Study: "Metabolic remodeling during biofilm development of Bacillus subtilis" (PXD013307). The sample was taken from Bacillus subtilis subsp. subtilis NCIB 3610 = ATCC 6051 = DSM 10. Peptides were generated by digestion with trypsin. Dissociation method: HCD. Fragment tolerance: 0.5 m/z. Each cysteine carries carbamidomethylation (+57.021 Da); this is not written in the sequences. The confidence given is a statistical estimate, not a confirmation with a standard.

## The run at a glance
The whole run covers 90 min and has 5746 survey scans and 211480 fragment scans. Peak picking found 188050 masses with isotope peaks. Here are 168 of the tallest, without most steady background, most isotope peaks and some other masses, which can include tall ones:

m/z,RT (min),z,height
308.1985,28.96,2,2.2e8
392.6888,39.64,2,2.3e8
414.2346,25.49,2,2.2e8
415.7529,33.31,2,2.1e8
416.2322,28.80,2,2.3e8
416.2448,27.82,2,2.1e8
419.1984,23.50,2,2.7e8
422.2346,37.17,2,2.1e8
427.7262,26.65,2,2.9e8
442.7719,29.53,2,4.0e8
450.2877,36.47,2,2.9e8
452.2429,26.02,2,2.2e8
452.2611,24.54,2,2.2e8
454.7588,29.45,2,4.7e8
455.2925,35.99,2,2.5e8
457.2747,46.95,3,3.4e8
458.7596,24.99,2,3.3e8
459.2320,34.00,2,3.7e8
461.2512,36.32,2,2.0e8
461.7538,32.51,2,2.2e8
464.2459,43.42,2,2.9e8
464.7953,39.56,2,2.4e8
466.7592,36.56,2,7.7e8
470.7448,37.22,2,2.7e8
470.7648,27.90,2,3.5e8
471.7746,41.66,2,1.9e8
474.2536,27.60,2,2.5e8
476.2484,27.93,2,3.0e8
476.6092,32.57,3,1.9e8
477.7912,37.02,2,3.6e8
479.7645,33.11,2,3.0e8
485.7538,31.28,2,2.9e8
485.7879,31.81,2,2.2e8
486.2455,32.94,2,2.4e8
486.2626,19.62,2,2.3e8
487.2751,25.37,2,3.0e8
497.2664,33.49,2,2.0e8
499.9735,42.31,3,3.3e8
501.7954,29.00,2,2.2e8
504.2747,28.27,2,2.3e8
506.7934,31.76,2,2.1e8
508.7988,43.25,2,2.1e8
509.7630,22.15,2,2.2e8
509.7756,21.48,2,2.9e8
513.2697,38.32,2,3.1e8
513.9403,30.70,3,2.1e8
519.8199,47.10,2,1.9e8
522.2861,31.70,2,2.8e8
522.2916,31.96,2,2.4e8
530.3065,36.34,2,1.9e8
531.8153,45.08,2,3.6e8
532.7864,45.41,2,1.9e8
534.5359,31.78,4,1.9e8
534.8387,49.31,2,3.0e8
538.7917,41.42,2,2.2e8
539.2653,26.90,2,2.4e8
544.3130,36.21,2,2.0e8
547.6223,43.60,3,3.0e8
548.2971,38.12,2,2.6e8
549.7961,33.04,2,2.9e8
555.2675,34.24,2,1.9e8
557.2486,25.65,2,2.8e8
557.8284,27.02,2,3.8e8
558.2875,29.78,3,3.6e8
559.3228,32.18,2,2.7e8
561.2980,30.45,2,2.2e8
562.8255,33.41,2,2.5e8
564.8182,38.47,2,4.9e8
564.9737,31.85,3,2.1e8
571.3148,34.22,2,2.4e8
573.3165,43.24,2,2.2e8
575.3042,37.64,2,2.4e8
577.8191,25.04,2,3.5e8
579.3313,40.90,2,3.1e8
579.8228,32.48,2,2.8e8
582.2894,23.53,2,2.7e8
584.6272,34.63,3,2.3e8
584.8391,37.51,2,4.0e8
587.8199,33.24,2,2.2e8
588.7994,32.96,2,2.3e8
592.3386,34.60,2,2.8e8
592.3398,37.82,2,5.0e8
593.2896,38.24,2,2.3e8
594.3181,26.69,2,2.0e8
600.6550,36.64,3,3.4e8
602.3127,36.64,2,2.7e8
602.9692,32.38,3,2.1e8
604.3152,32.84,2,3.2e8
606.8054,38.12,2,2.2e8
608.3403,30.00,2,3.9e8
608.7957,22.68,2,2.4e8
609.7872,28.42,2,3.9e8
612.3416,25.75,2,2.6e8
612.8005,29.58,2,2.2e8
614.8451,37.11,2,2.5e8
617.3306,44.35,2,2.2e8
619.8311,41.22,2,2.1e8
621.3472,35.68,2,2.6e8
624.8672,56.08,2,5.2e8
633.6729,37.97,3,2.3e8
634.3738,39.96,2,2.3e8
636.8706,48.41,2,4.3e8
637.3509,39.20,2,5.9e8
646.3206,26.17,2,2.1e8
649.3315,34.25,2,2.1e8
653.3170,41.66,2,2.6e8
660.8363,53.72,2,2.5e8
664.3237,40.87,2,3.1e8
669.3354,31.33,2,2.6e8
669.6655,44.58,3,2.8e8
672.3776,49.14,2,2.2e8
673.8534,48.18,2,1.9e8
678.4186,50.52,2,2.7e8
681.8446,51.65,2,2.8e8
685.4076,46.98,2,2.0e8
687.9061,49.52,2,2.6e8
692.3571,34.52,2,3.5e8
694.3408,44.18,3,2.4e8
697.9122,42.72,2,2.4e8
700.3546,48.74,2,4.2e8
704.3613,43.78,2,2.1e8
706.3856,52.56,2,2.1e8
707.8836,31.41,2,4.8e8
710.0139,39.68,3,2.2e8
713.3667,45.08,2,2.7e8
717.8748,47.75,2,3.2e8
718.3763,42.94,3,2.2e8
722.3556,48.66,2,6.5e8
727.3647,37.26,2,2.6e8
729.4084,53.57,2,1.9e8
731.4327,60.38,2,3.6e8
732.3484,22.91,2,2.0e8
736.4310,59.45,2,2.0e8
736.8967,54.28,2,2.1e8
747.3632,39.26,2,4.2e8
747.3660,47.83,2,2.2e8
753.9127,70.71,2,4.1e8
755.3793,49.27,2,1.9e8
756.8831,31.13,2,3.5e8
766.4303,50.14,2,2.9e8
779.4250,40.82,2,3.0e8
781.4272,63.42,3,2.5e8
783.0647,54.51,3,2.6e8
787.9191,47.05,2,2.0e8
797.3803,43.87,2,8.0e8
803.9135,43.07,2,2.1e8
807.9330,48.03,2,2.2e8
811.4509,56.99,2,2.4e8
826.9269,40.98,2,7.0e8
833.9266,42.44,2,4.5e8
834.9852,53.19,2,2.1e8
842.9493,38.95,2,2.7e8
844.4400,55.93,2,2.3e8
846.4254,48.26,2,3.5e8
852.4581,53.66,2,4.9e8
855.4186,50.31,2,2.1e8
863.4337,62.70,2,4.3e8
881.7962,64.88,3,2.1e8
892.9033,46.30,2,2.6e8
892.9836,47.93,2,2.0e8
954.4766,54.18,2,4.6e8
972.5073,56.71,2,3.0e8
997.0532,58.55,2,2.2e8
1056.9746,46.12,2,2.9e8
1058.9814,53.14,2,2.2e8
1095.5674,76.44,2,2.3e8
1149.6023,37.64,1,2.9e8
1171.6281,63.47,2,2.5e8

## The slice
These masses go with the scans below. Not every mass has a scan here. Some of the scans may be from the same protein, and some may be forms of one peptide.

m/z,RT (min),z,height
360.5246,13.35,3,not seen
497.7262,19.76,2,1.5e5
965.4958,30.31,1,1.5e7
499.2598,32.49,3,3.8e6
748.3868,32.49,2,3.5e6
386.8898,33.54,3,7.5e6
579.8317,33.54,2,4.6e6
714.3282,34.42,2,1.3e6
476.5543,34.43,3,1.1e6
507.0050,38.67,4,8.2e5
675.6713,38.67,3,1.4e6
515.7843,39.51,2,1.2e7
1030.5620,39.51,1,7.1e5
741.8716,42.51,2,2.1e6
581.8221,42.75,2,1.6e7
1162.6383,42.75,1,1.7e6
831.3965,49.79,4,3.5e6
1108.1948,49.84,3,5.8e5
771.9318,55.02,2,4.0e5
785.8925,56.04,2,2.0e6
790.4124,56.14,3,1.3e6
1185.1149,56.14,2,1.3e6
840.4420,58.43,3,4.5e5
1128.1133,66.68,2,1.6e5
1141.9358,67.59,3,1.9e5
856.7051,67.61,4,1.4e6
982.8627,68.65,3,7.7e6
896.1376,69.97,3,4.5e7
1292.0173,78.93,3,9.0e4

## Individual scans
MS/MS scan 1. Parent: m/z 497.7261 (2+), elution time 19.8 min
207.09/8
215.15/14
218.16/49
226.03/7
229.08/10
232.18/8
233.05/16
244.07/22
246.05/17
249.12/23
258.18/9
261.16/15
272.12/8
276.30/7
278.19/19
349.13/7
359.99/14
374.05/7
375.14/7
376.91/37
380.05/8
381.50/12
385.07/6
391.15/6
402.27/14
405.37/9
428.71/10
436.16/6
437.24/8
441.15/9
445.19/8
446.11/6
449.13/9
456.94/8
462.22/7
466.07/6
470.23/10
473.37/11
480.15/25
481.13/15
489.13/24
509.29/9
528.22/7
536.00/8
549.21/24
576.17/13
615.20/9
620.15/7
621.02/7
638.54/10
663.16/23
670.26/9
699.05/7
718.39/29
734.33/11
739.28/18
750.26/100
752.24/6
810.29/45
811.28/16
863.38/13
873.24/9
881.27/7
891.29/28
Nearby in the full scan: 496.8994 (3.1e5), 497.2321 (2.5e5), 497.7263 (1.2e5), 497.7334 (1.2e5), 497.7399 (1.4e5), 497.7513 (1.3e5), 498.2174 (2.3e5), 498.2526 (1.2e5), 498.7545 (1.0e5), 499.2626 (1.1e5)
Assignment: MENAM[Oxidation]GLGR (prob. 90%)
What each peak is: 549.21 y5; 233.05 a2; 261.16 b2; 402.27 y4; 215.15 y2-NH3; 576.17 b5-NH3; 863.38 y8; 734.33 y7; 232.18 y2

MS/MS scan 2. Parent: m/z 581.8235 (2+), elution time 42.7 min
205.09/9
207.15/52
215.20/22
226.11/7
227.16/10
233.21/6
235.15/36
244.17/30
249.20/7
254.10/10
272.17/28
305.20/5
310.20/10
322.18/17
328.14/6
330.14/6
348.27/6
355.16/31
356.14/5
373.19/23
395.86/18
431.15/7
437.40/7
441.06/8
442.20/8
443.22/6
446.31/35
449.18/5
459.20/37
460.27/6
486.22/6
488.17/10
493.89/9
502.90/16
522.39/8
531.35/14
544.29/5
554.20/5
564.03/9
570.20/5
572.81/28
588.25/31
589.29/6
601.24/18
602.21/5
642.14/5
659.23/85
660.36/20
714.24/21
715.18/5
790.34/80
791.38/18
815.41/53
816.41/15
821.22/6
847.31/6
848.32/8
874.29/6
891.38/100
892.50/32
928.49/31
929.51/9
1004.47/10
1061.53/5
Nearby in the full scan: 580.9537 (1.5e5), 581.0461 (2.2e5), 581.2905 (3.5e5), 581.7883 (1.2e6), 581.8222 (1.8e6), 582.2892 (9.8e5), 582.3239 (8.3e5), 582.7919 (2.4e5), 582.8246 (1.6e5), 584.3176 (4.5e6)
Assignment: AYITLLDEPK (prob. 99%)
What each peak is: 790.34 b7; 815.41 y7; 207.15 a2; 235.15 b2; 355.16 y3-H2O; 928.49 y8; 244.17 y2; 572.81 prec-H2O^2; 373.19 y3; 714.24 y6; 791.38 b7 M+1; 601.24 y5; 816.41 y7 M+1; 488.17 y4; 227.16 y2-NH3; 929.51 y8 M+1; 226.11 y2-H2O; 431.15 b4-H2O; 330.14 b3-H2O; 348.27 b3; 449.18 b4; 602.21 y5 M+1; 715.18 y6 M+1; 544.29 b5-H2O

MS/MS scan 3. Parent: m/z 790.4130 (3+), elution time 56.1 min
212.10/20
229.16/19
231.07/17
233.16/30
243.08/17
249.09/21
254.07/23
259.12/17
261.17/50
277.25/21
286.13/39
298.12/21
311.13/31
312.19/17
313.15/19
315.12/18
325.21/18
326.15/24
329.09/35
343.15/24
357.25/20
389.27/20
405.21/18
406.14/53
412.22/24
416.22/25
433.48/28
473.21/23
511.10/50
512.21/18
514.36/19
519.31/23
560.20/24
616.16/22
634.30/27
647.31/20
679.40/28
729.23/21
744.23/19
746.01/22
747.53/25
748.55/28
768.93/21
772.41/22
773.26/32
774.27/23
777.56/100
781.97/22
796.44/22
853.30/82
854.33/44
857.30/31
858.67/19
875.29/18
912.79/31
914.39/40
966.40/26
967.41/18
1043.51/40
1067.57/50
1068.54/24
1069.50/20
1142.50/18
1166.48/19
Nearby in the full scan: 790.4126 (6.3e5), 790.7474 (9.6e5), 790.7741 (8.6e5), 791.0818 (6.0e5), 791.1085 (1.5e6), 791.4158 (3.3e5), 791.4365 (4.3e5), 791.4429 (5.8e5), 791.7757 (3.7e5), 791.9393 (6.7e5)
Assignment: QTIFSGIQPSGSVTLGNYIGAMK (prob. 99%)
What each peak is: 853.30 y8; 406.14 y4; 1067.57 y10; 854.33 y8 M+1; 634.30 b6; 966.40 y9; 326.15 b3-NH3; 1068.54 y10 M+1; 560.20 b5-NH3; 343.15 b3; 519.31 y5; 473.21 b4-NH3; 796.44 y7; 212.10 b2-H2O; 1166.48 y11; 875.29 b8; 325.21 b3-H2O; 315.12 a3; 967.41 y9 M+1

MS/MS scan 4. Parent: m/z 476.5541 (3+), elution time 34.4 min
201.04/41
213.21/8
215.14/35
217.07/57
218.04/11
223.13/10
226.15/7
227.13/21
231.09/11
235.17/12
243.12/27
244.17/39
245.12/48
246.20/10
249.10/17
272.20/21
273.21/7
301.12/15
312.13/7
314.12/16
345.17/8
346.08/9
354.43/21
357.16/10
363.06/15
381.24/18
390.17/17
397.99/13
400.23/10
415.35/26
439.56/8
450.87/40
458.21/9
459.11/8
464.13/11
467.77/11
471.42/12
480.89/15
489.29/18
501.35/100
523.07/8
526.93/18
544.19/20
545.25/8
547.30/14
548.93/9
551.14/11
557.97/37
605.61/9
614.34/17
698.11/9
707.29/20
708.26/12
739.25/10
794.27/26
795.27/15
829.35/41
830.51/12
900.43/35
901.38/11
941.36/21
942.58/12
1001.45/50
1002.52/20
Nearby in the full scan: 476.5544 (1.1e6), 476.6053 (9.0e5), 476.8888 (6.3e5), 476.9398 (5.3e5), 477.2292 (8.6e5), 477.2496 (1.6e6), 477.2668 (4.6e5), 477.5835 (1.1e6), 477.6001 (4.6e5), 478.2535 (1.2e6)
Assignment: DEIEFSYYHPK (prob. 99%)
What each peak is: 217.07 a2; 245.12 b2; 244.17 y2; 794.27 y6; 941.36 y7; 354.43 y5^2; 227.13 y2-NH3 or b2-H2O; 707.29 y5; 544.19 y4; 381.24 y3; 795.27 y6 M+1; 363.06 y3-H2O; 397.99 y6^2; 708.26 y5 M+1; 471.42 y7^2; 545.25 y4 M+1; 226.15 y2-H2O

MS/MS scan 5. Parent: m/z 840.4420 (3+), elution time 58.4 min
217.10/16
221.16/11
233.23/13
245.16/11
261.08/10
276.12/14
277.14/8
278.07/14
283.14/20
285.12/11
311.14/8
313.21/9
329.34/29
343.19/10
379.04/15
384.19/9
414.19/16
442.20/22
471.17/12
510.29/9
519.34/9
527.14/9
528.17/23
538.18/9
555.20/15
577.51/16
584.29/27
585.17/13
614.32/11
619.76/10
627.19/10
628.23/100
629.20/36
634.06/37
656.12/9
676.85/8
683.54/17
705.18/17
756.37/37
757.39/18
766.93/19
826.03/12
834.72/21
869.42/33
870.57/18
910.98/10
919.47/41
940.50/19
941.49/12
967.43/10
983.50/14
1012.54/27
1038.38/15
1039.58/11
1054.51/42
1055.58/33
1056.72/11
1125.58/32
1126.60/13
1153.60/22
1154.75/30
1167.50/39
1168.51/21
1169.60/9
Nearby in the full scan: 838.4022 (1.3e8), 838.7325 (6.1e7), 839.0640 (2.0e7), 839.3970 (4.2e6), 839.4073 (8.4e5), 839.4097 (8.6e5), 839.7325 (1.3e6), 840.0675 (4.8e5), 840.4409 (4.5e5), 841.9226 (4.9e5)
Assignment: GYGEFKGDLAEVVVN[Deamidated]ALKPIQDR (prob. 60%) / GYGEFKGDLAEVVVNALKPIQ[Deamidated]DR (prob. 25%) / something else (prob. 15%)
The site of the modification is ambiguous.
What each peak is for the first candidate: 628.23 y5; 919.47 y17^2; 1167.50 b11; 756.37 y6; 634.06 b12^2; 629.20 y5 M+1; 869.42 y7; 584.29 b11^2; 834.72 prec-H2O^3; 1168.51 b11 M+1; 940.50 y8; 870.57 y7 M+1; 757.39 y6 M+1; 683.54 b13^2; 1038.38 b10; 983.50 y18^2; 278.07 b3; 941.49 y8 M+1; 826.03 b16^2; 221.16 b2; 1039.58 b10 M+1; 967.43 b9; 676.85 y12^2

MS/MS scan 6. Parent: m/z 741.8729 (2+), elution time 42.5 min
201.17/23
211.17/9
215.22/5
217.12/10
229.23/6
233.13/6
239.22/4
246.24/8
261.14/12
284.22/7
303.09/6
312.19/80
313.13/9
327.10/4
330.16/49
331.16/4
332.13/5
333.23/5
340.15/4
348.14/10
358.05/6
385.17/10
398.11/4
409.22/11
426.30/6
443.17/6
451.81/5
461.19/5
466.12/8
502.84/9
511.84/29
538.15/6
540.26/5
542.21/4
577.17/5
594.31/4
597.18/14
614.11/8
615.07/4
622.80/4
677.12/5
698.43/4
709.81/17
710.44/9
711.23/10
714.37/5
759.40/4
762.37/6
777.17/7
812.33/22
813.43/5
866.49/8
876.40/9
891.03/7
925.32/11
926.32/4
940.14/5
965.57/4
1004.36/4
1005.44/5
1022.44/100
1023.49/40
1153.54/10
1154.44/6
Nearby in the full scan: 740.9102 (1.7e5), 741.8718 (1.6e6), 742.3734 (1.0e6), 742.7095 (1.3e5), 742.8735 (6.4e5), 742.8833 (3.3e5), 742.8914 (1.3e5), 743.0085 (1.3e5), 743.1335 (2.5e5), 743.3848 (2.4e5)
Assignment: LSEMPLTNGMYVK (prob. 99%)
What each peak is: 1022.44 y9; 312.19 b3-H2O; 330.16 b3; 1023.49 y9 M+1; 511.84 y9^2; 201.17 b2; 812.33 y7; 597.18 y5; 409.22 y3; 925.32 y8 or b9-H2O; 711.23 y6; 1153.54 y10; 502.84 y9-H2O^2; 246.24 y2; 443.17 b4-H2O; 229.23 y2-NH3; 1154.44 y10 M+1; 813.43 y7 M+1; 1005.44 y9-NH3; 461.19 b4; 1004.36 y9-H2O

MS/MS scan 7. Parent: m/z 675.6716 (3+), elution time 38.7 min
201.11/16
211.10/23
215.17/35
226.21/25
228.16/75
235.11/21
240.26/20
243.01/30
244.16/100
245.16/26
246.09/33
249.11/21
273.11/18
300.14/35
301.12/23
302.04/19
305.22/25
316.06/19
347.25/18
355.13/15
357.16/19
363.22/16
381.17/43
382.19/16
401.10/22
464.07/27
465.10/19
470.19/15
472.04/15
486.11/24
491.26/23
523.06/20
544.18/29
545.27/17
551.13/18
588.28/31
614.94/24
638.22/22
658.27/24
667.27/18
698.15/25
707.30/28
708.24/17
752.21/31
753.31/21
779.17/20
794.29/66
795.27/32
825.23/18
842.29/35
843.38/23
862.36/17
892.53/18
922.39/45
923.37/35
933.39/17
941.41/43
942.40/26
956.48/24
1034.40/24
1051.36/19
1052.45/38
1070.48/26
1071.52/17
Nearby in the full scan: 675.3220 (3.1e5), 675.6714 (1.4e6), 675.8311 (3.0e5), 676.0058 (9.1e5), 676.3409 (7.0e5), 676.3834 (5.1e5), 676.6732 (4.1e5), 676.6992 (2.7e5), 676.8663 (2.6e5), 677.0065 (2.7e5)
Against scan 4, this peptide measures about 597.35 Da heavier. Shared peaks include that scan's y2, y3, y4, y5, y6 and y7. Moved by the same mass: that scan's b2 to 842.29 (b7 here).
Assignment: INLEKDEIEFSYYHPK (prob. 99%)
What each peak is: 244.16 y2; 228.16 b2; 794.29 y6; 941.41 y7; 381.17 y3; 842.29 b7; 300.14 b5^2; 795.27 y6 M+1; 544.18 y4; 707.30 y5; 1070.48 y8; 942.40 y7 M+1; 956.48 y15^2; 843.38 b7 M+1; 211.10 b2-NH3; 357.16 b6^2; 708.24 y5 M+1; 1071.52 y8 M+1; 363.22 y3-H2O; 470.19 b4

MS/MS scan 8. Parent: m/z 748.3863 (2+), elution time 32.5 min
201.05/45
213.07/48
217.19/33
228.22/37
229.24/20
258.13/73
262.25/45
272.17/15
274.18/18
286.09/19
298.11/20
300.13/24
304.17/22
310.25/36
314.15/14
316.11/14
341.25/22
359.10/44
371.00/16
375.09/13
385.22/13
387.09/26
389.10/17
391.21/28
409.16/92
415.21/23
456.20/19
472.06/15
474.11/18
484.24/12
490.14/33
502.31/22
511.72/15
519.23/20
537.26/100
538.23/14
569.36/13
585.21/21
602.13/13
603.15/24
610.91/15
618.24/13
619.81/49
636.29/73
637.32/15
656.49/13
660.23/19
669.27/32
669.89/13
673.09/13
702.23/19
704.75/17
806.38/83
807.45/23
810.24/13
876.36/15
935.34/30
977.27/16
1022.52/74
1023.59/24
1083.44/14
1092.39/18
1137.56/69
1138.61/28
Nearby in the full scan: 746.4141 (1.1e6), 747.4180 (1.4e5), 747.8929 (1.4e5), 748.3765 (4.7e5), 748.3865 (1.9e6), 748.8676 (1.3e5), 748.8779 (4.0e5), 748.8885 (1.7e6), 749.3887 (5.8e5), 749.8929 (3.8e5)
Assignment: SAVTDSEGIVKFDK (prob. 99%)
What each peak is: 537.26 y4; 409.16 y3; 806.38 y7; 1022.52 y9; 258.13 b3; 636.29 y5; 1137.56 y10; 619.81 y11^2; 262.25 y2; 359.10 b4; 669.27 y12^2; 935.34 y8; 1138.61 y10 M+1; 1023.59 y9 M+1; 807.45 y7 M+1; 519.23 y4-H2O; 456.20 b5-H2O; 474.11 b5; 637.32 y5 M+1; 511.72 y9^2; 538.23 y4 M+1; 569.36 y10^2

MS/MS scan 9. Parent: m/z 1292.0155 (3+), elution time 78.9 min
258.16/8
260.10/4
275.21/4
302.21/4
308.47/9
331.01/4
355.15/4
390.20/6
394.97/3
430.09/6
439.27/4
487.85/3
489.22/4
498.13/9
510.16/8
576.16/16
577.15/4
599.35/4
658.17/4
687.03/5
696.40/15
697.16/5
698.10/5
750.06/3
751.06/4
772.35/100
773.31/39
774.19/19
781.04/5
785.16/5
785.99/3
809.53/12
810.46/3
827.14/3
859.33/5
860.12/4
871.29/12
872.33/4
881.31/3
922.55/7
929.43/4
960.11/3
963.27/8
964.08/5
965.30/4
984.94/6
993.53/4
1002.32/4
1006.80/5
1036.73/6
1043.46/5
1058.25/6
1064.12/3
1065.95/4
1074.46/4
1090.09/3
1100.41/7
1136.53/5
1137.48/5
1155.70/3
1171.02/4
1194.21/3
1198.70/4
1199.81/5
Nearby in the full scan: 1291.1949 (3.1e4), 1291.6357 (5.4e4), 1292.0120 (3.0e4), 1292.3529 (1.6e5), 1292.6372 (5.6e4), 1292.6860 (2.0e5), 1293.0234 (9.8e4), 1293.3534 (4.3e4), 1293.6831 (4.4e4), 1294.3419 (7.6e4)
Assignment: SKGNEAVVSGLLTYPPLMAADILLYGTDLVPVGEDQK (prob. 90%)
What each peak is: 772.35 y7; 773.31 y7 M+1; 576.16 y5; 871.29 y8; 498.13 b5-H2O; 390.20 y3; 577.15 y5 M+1; 275.21 y2; 1074.46 y20^2; 1155.70 b12

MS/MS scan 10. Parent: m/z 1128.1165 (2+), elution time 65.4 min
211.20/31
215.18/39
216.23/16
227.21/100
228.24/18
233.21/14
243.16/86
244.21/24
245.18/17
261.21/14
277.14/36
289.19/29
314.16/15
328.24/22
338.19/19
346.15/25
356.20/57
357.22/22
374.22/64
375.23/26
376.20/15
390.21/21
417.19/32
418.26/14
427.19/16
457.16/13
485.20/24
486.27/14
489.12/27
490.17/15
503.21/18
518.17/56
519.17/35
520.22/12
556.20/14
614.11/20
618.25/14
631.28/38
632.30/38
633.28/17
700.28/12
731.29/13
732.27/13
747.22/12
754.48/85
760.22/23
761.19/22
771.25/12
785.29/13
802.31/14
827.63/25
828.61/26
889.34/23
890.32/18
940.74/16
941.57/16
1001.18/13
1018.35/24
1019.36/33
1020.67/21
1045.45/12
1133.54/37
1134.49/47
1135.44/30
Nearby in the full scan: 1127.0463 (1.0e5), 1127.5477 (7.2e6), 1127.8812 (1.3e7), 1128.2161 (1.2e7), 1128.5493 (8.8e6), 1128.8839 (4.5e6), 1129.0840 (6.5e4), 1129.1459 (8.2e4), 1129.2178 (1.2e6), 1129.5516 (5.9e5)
Assignment: no confident match

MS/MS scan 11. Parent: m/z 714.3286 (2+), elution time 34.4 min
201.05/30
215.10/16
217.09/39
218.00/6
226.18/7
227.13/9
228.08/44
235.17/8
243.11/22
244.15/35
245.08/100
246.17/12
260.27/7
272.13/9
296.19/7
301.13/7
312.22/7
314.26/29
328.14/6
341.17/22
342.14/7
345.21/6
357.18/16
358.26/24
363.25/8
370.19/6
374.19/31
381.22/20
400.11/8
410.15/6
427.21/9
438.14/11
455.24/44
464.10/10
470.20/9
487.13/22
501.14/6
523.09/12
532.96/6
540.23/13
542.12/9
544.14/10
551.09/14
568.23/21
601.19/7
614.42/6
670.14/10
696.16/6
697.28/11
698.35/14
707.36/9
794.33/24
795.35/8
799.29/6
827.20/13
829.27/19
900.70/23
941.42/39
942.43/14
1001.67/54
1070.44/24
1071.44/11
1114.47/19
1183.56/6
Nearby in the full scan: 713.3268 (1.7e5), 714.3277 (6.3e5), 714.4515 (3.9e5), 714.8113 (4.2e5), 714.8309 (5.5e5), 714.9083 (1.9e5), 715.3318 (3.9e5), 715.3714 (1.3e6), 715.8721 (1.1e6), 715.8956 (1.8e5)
The same neutral mass as scan 4, at another charge and at about the same time. Shared peaks include that scan's b2, y2, y3, y4, y5, y6 and y7.
Assignment: DEIEFSYYHPK (prob. 99%)
What each peak is: 245.08 b2; 217.09 a2; 941.42 y7; 244.15 y2; 358.26 b3; 794.33 y6; 1070.44 y8; 487.13 b4; 381.22 y3; 942.43 y7 M+1; 1071.44 y8 M+1; 544.14 y4; 707.36 y5; 470.20 b4-NH3; 227.13 y2-NH3 or b2-H2O; 795.35 y6 M+1; 363.25 y3-H2O; 226.18 y2-H2O; 1183.56 y9

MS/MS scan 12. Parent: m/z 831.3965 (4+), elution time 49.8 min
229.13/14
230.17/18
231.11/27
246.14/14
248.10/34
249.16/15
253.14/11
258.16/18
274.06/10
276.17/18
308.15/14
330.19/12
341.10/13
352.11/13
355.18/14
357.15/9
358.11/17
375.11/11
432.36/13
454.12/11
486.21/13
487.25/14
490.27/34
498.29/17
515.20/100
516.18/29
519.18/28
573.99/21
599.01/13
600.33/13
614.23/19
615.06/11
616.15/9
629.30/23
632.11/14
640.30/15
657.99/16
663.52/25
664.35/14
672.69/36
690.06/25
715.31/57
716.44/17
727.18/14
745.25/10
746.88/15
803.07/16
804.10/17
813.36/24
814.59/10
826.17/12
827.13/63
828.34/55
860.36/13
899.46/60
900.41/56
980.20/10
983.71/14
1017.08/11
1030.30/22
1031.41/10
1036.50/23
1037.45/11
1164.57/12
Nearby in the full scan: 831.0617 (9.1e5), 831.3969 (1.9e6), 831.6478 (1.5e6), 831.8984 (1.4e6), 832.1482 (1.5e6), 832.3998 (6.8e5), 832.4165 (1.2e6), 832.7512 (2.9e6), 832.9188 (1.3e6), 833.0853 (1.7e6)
Assignment: QFVELQHDYNSYFCIVDQHAITVPQDR (prob. 99%)
What each peak is: 515.20 y4; 827.13 prec-H2O^4; 899.46 y8; 715.31 y6; 248.10 a2; 516.18 y4 M+1; 1036.50 y9; 614.23 y5; 276.17 b2; 258.16 y4^2 or b2-H2O; 358.11 b3-NH3 or y6^2; 716.44 y6 M+1; 640.30 y11^2; 746.88 y13^2; 600.33 b5-NH3 or y15^3; 486.21 b4-H2O; 1164.57 y10; 375.11 b3; 1037.45 y9 M+1; 745.25 b6; 357.15 b3-H2O

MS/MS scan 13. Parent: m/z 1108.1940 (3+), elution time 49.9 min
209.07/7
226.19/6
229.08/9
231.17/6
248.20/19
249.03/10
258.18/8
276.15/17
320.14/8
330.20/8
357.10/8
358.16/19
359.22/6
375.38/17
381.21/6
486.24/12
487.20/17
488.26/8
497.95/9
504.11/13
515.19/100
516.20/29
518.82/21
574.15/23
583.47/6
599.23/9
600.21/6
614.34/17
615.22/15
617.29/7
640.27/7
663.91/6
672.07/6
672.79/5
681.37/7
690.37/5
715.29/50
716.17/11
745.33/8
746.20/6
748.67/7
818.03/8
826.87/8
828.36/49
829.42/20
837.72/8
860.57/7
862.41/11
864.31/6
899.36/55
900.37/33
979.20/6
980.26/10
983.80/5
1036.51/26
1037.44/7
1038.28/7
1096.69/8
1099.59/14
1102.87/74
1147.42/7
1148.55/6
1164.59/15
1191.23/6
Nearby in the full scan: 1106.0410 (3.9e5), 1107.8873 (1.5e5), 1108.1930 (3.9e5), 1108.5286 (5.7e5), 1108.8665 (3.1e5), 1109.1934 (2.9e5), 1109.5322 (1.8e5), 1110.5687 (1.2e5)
Same neutral mass as scan 12, at another charge and at about the same time. Recurring here: scan 12's b6, y4, y5, y6, y8, y9, y10 and y11^2.
Assignment: QFVELQHDYNSYFCIVDQHAITVPQDR (prob. 99%)
What each peak is: 515.19 y4; 899.36 y8; 715.29 y6; 828.36 y7; 900.37 y8 M+1; 516.20 y4 M+1; 1036.51 y9; 518.82 y9^2; 829.42 y7 M+1; 358.16 b3-NH3 or y6^2; 248.20 a2; 614.34 y5; 276.15 b2; 487.20 b4-NH3; 375.38 b3; 1164.59 y10; 504.11 b4; 486.24 b4-H2O; 716.17 y6 M+1; 599.23 b5-H2O; 745.33 b6; 258.18 y4^2 or b2-H2O; 357.10 b3-H2O; 1037.44 y9 M+1; 681.37 b11^2; 617.29 b5; 640.27 y11^2

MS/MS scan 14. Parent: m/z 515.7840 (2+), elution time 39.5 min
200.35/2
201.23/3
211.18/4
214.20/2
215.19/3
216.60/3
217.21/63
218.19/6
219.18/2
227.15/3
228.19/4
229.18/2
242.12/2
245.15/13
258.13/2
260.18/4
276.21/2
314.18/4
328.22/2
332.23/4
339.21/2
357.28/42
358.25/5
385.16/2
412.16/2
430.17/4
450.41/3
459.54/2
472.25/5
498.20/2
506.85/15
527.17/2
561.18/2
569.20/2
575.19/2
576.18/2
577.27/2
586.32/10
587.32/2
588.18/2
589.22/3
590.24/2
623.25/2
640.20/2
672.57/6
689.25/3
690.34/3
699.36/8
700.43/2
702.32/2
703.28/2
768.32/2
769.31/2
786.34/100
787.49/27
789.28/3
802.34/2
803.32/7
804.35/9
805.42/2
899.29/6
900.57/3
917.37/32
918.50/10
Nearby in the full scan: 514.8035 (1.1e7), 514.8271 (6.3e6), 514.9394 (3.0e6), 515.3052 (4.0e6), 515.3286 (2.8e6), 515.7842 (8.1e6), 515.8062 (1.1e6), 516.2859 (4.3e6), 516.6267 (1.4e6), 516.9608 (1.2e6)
Assignment: IMSLNDPLK (prob. 99%)
What each peak is: 786.34 y7; 217.21 a2; 357.28 y3; 917.37 y8; 787.49 y7 M+1; 506.85 prec-H2O^2; 245.15 b2; 918.50 y8 M+1; 586.32 y5; 699.36 y6; 358.25 y3 M+1; 472.25 y4; 332.23 b3; 314.18 b3-H2O; 260.18 y2; 227.15 b2-H2O; 339.21 y3-H2O; 700.43 y6 M+1; 587.32 y5 M+1

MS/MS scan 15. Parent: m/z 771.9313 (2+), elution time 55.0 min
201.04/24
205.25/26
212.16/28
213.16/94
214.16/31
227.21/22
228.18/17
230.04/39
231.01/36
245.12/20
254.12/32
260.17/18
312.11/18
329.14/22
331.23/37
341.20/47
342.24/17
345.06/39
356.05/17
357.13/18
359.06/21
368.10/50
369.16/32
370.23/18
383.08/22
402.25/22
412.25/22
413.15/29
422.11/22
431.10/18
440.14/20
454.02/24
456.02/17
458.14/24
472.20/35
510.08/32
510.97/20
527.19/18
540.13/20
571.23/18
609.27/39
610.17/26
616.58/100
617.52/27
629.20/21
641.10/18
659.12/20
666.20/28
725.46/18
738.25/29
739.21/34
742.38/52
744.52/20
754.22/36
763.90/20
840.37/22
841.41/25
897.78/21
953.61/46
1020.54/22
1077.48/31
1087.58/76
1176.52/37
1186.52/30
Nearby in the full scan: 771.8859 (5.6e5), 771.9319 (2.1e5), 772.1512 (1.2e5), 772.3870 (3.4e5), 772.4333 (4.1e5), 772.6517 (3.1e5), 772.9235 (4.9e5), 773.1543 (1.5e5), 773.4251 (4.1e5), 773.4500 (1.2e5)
Assignment: no confident match

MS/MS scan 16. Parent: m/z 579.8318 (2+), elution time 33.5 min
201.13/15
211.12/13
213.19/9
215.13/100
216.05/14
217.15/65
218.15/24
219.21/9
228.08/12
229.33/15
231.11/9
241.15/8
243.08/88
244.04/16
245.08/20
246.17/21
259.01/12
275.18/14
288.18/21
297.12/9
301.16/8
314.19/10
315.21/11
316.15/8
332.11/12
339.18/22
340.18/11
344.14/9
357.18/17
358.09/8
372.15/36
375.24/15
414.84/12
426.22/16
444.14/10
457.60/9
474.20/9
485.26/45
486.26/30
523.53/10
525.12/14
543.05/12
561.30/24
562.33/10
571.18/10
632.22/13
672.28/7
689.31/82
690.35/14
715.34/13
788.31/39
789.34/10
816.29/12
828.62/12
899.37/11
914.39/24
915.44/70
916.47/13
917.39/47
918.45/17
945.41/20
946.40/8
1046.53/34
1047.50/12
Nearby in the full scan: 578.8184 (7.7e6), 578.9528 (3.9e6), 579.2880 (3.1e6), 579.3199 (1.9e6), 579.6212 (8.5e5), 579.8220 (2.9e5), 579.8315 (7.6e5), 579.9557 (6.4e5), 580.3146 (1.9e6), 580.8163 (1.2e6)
Relative to scan 14, the neutral mass is about 128.10 Da heavier. Shared peaks include that scan's b2 and b3. Moved by the same mass: scan 14's y3 to 485.26 (y4 here), y7 to 914.39 (y8 here).
Assignment: IMSLNDPLKK (prob. 90%)
What each peak is: 217.15 a2; 485.26 y4; 914.39 y8; 245.08 b2; 275.18 y2; 332.11 b3; 314.19 b3-H2O; 301.16 y5^2

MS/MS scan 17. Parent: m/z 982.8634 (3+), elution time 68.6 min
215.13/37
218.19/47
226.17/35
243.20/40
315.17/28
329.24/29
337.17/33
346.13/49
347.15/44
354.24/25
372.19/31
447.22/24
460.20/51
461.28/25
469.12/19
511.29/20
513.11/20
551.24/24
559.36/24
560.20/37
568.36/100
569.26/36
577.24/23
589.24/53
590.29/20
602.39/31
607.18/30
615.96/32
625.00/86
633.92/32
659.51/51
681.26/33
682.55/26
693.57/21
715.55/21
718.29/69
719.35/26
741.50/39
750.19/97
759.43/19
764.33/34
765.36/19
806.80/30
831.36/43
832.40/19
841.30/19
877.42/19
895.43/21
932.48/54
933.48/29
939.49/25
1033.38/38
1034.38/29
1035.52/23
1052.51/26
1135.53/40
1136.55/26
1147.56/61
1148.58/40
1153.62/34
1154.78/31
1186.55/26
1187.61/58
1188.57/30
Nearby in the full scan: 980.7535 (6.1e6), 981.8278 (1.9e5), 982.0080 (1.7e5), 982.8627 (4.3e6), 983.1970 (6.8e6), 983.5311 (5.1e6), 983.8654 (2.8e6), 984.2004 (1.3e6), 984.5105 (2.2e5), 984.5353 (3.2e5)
Assignment: ENKPGVSNLLTIYSILGNTTIEELEAK (prob. 99%)
What each peak is: 718.29 y6; 1147.56 y10; 932.48 y8; 589.24 y5; 659.51 y12^2; 460.20 y4; 218.19 y2; 347.15 y3; 831.36 y7; 1135.53 b11-H2O; 1148.58 y10 M+1; 1033.38 y9; 1153.62 b11; 633.92 b12^2; 372.19 b3; 1154.78 b11 M+1; 607.18 b6-H2O; 933.48 y8 M+1; 1034.38 y9 M+1; 1052.51 b10; 1186.55 y11-H2O; 719.35 y6 M+1; 939.49 b9; 577.24 b11^2; 715.55 b13^2; 590.29 y5 M+1; 469.12 b4; 832.40 y7 M+1; 841.30 y15^2

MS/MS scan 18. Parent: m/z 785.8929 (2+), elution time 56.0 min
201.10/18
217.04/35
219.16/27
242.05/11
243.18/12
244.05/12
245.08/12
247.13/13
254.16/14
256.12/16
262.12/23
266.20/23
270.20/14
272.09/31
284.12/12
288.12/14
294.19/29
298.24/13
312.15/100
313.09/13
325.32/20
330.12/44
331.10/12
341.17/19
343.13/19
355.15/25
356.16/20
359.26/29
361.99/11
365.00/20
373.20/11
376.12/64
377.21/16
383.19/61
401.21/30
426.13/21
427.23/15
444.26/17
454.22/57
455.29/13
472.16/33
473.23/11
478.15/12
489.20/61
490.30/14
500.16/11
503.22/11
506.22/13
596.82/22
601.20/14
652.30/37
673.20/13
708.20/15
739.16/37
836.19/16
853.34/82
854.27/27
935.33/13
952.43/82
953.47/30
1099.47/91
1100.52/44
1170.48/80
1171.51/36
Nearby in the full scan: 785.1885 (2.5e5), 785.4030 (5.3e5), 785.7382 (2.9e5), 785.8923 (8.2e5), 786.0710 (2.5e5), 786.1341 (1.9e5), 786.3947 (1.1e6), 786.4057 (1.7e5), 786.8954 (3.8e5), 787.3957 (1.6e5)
Assignment: ESLAAFVNSYLNDK (prob. 99%)
What each peak is: 312.15 b3-H2O; 1099.47 y9; 952.43 y8; 853.34 y7; 1170.48 y10; 376.12 y3; 383.19 b4-H2O; 489.20 y4; 454.22 b5-H2O; 330.12 b3; 1100.52 y9 M+1; 739.16 y6; 652.30 y5; 1171.51 y10 M+1; 217.04 b2; 472.16 b5; 401.21 b4; 953.47 y8 M+1; 854.27 y7 M+1; 262.12 y2; 444.26 a5; 377.21 y3 M+1; 601.20 b6-H2O; 490.30 y4 M+1; 455.29 b5-H2O M+1; 244.05 y2-H2O; 473.23 b5 M+1; 373.20 a4

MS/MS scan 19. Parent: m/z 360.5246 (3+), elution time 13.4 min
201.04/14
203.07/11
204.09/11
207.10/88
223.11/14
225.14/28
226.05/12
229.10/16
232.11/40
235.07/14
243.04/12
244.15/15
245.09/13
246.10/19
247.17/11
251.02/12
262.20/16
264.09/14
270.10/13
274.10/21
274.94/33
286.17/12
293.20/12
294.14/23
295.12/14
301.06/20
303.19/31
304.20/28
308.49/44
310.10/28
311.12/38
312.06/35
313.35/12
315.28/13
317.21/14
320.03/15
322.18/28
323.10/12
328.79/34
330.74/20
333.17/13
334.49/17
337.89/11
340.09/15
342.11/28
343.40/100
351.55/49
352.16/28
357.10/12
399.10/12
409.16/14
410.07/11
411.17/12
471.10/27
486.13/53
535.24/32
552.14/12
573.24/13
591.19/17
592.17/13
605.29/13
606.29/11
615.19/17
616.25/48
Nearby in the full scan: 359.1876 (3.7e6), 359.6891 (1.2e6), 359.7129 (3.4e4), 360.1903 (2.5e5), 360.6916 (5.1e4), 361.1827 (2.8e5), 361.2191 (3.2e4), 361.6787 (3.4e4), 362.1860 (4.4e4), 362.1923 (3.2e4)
Assignment: unknown

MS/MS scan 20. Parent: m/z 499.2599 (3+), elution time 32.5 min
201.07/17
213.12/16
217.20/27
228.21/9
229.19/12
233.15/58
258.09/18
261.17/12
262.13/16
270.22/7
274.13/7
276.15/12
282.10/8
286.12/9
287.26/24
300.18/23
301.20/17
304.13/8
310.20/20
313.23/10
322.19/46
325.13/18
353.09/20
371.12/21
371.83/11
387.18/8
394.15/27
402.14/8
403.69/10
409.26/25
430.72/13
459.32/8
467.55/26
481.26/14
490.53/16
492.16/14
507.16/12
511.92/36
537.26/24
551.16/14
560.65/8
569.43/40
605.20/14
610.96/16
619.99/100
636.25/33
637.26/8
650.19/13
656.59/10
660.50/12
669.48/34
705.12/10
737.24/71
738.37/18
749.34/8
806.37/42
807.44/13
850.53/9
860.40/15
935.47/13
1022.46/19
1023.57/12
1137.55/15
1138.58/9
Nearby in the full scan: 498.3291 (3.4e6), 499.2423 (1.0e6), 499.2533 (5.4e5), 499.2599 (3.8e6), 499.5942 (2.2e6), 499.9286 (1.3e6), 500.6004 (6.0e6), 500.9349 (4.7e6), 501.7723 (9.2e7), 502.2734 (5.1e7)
Same neutral mass as scan 8, at another charge and at about the same time. Recurring here: scan 8's y7, y8, y9, y9^2, y10, y10^2, y11^2 and y12^2.
Assignment: SAVTDSEGIVKFDK (prob. 99%)
What each peak is: 619.99 y11^2; 806.37 y7; 569.43 y10^2; 511.92 y9^2; 669.48 y12^2; 636.25 y5; 409.26 y3; 537.26 y4; 1022.46 y9; 258.09 b3; 262.13 y2; 1137.55 y10; 860.40 b9; 430.72 b9^2; 935.47 y8; 807.44 y7 M+1; 1023.57 y9 M+1; 705.12 y13^2; 403.69 y7^2; 1138.58 y10 M+1; 637.26 y5 M+1; 749.34 y6

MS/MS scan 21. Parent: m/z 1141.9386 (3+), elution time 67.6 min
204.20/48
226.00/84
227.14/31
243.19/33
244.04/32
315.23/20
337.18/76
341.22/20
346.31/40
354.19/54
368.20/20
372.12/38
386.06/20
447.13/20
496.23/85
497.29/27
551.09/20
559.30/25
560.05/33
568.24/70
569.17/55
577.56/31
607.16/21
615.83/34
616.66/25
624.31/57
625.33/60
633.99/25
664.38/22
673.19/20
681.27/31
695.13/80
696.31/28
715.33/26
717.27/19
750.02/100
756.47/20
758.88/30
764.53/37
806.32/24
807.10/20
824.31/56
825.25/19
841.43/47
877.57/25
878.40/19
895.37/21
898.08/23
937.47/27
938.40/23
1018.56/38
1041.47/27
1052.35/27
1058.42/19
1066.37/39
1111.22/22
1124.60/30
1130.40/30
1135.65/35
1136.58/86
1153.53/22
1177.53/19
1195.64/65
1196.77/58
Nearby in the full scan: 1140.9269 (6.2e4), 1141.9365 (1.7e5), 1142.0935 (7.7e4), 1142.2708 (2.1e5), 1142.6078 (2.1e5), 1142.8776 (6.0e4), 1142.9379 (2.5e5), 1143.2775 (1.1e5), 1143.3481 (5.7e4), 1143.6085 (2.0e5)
Against scan 17, the neutral mass is about 477.23 Da heavier. Recurring here: scan 17's b3, b10, b11, b11^2, b12^2 and b13^2. Moved by the same mass: that scan's y2 to 695.13 (y6 here), y3 to 824.31 (y7 here), y4 to 937.47 (y8 here), y5 to 1066.37 (y9 here), y6 to 1195.64 (y10 here).
Assignment: ENKPGVSNLLTIYSILGNTTIEELEAKYEGK (prob. 99%)
What each peak is: 496.23 y4; 695.13 y6; 1195.64 y10; 625.33 b6; 1196.77 y10 M+1; 624.31 y5; 824.31 y7; 354.19 b3-H2O; 204.20 y2; 841.43 y15^2; 1066.37 y9; 372.12 b3; 1018.56 y28^3; 577.56 b11^2; 758.88 b14^2; 696.31 y6 M+1; 937.47 y8; 1052.35 b10; 497.29 y4 M+1; 715.33 b13^2; 633.99 b12^2; 806.32 y7-H2O or b15-H2O^2; 898.08 y16^2; 1153.53 b11; 607.16 b6-H2O or y5-NH3; 315.23 y3-H2O; 1177.53 y10-H2O or y21-H2O^2; 825.25 y7 M+1; 1058.42 b20^2

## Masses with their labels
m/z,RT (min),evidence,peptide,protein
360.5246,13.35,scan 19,no label,-
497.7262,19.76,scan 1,MENAM[Oxidation]GLGR,trpS
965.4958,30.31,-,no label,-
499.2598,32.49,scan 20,SAVTDSEGIVKFDK,trpS
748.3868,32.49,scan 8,SAVTDSEGIVKFDK,trpS
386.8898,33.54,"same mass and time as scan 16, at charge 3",IMSLNDPLKK,trpS
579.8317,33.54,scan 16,IMSLNDPLKK,trpS
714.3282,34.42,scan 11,DEIEFSYYHPK,ypmS
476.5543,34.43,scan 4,DEIEFSYYHPK,ypmS
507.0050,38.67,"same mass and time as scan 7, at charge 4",INLEKDEIEFSYYHPK,ypmS
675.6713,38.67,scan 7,INLEKDEIEFSYYHPK,ypmS
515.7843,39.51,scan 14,IMSLNDPLK,trpS
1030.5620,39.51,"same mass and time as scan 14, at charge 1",IMSLNDPLK,trpS
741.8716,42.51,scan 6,LSEMPLTNGMYVK,ypmS
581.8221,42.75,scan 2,AYITLLDEPK,trpS
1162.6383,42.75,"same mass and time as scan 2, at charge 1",AYITLLDEPK,trpS
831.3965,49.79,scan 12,QFVELQHDYNSYFCIVDQHAITVPQDR,trpS
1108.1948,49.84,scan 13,QFVELQHDYNSYFCIVDQHAITVPQDR,trpS
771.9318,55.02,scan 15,no label,-
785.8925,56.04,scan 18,ESLAAFVNSYLNDK,ypmS
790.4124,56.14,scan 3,QTIFSGIQPSGSVTLGNYIGAMK,trpS
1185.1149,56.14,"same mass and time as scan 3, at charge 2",QTIFSGIQPSGSVTLGNYIGAMK,trpS
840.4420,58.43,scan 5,GYGEFKGDLAEVVVN[Deamidated]ALKPIQDR (site uncertain),trpS
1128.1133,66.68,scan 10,no label,-
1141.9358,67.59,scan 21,ENKPGVSNLLTIYSILGNTTIEELEAKYEGK,trpS
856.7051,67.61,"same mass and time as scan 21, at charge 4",ENKPGVSNLLTIYSILGNTTIEELEAKYEGK,trpS
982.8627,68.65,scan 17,ENKPGVSNLLTIYSILGNTTIEELEAK,trpS
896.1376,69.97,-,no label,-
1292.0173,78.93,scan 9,SKGNEAVVSGLLTYPPLMAADILLYGTDLVPVGEDQK,trpS

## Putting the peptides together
- Scans 1, 2, 3, 5, 8, 9, 12, 13, 14, 16, 17, 20 and 21: 11 peptides of Tryptophan--tRNA ligase (trpS, P21656). These scans cover residues 3-52, 113-149, 184-193, 203-212, 220-287 and 319-327 of its 330 residues.
- Scans 4, 6, 7, 11 and 18: 4 peptides of Uncharacterized protein YpmS (ypmS, P54179). These scans cover residues 52-65, 155-167 and 171-186 of its 187 residues.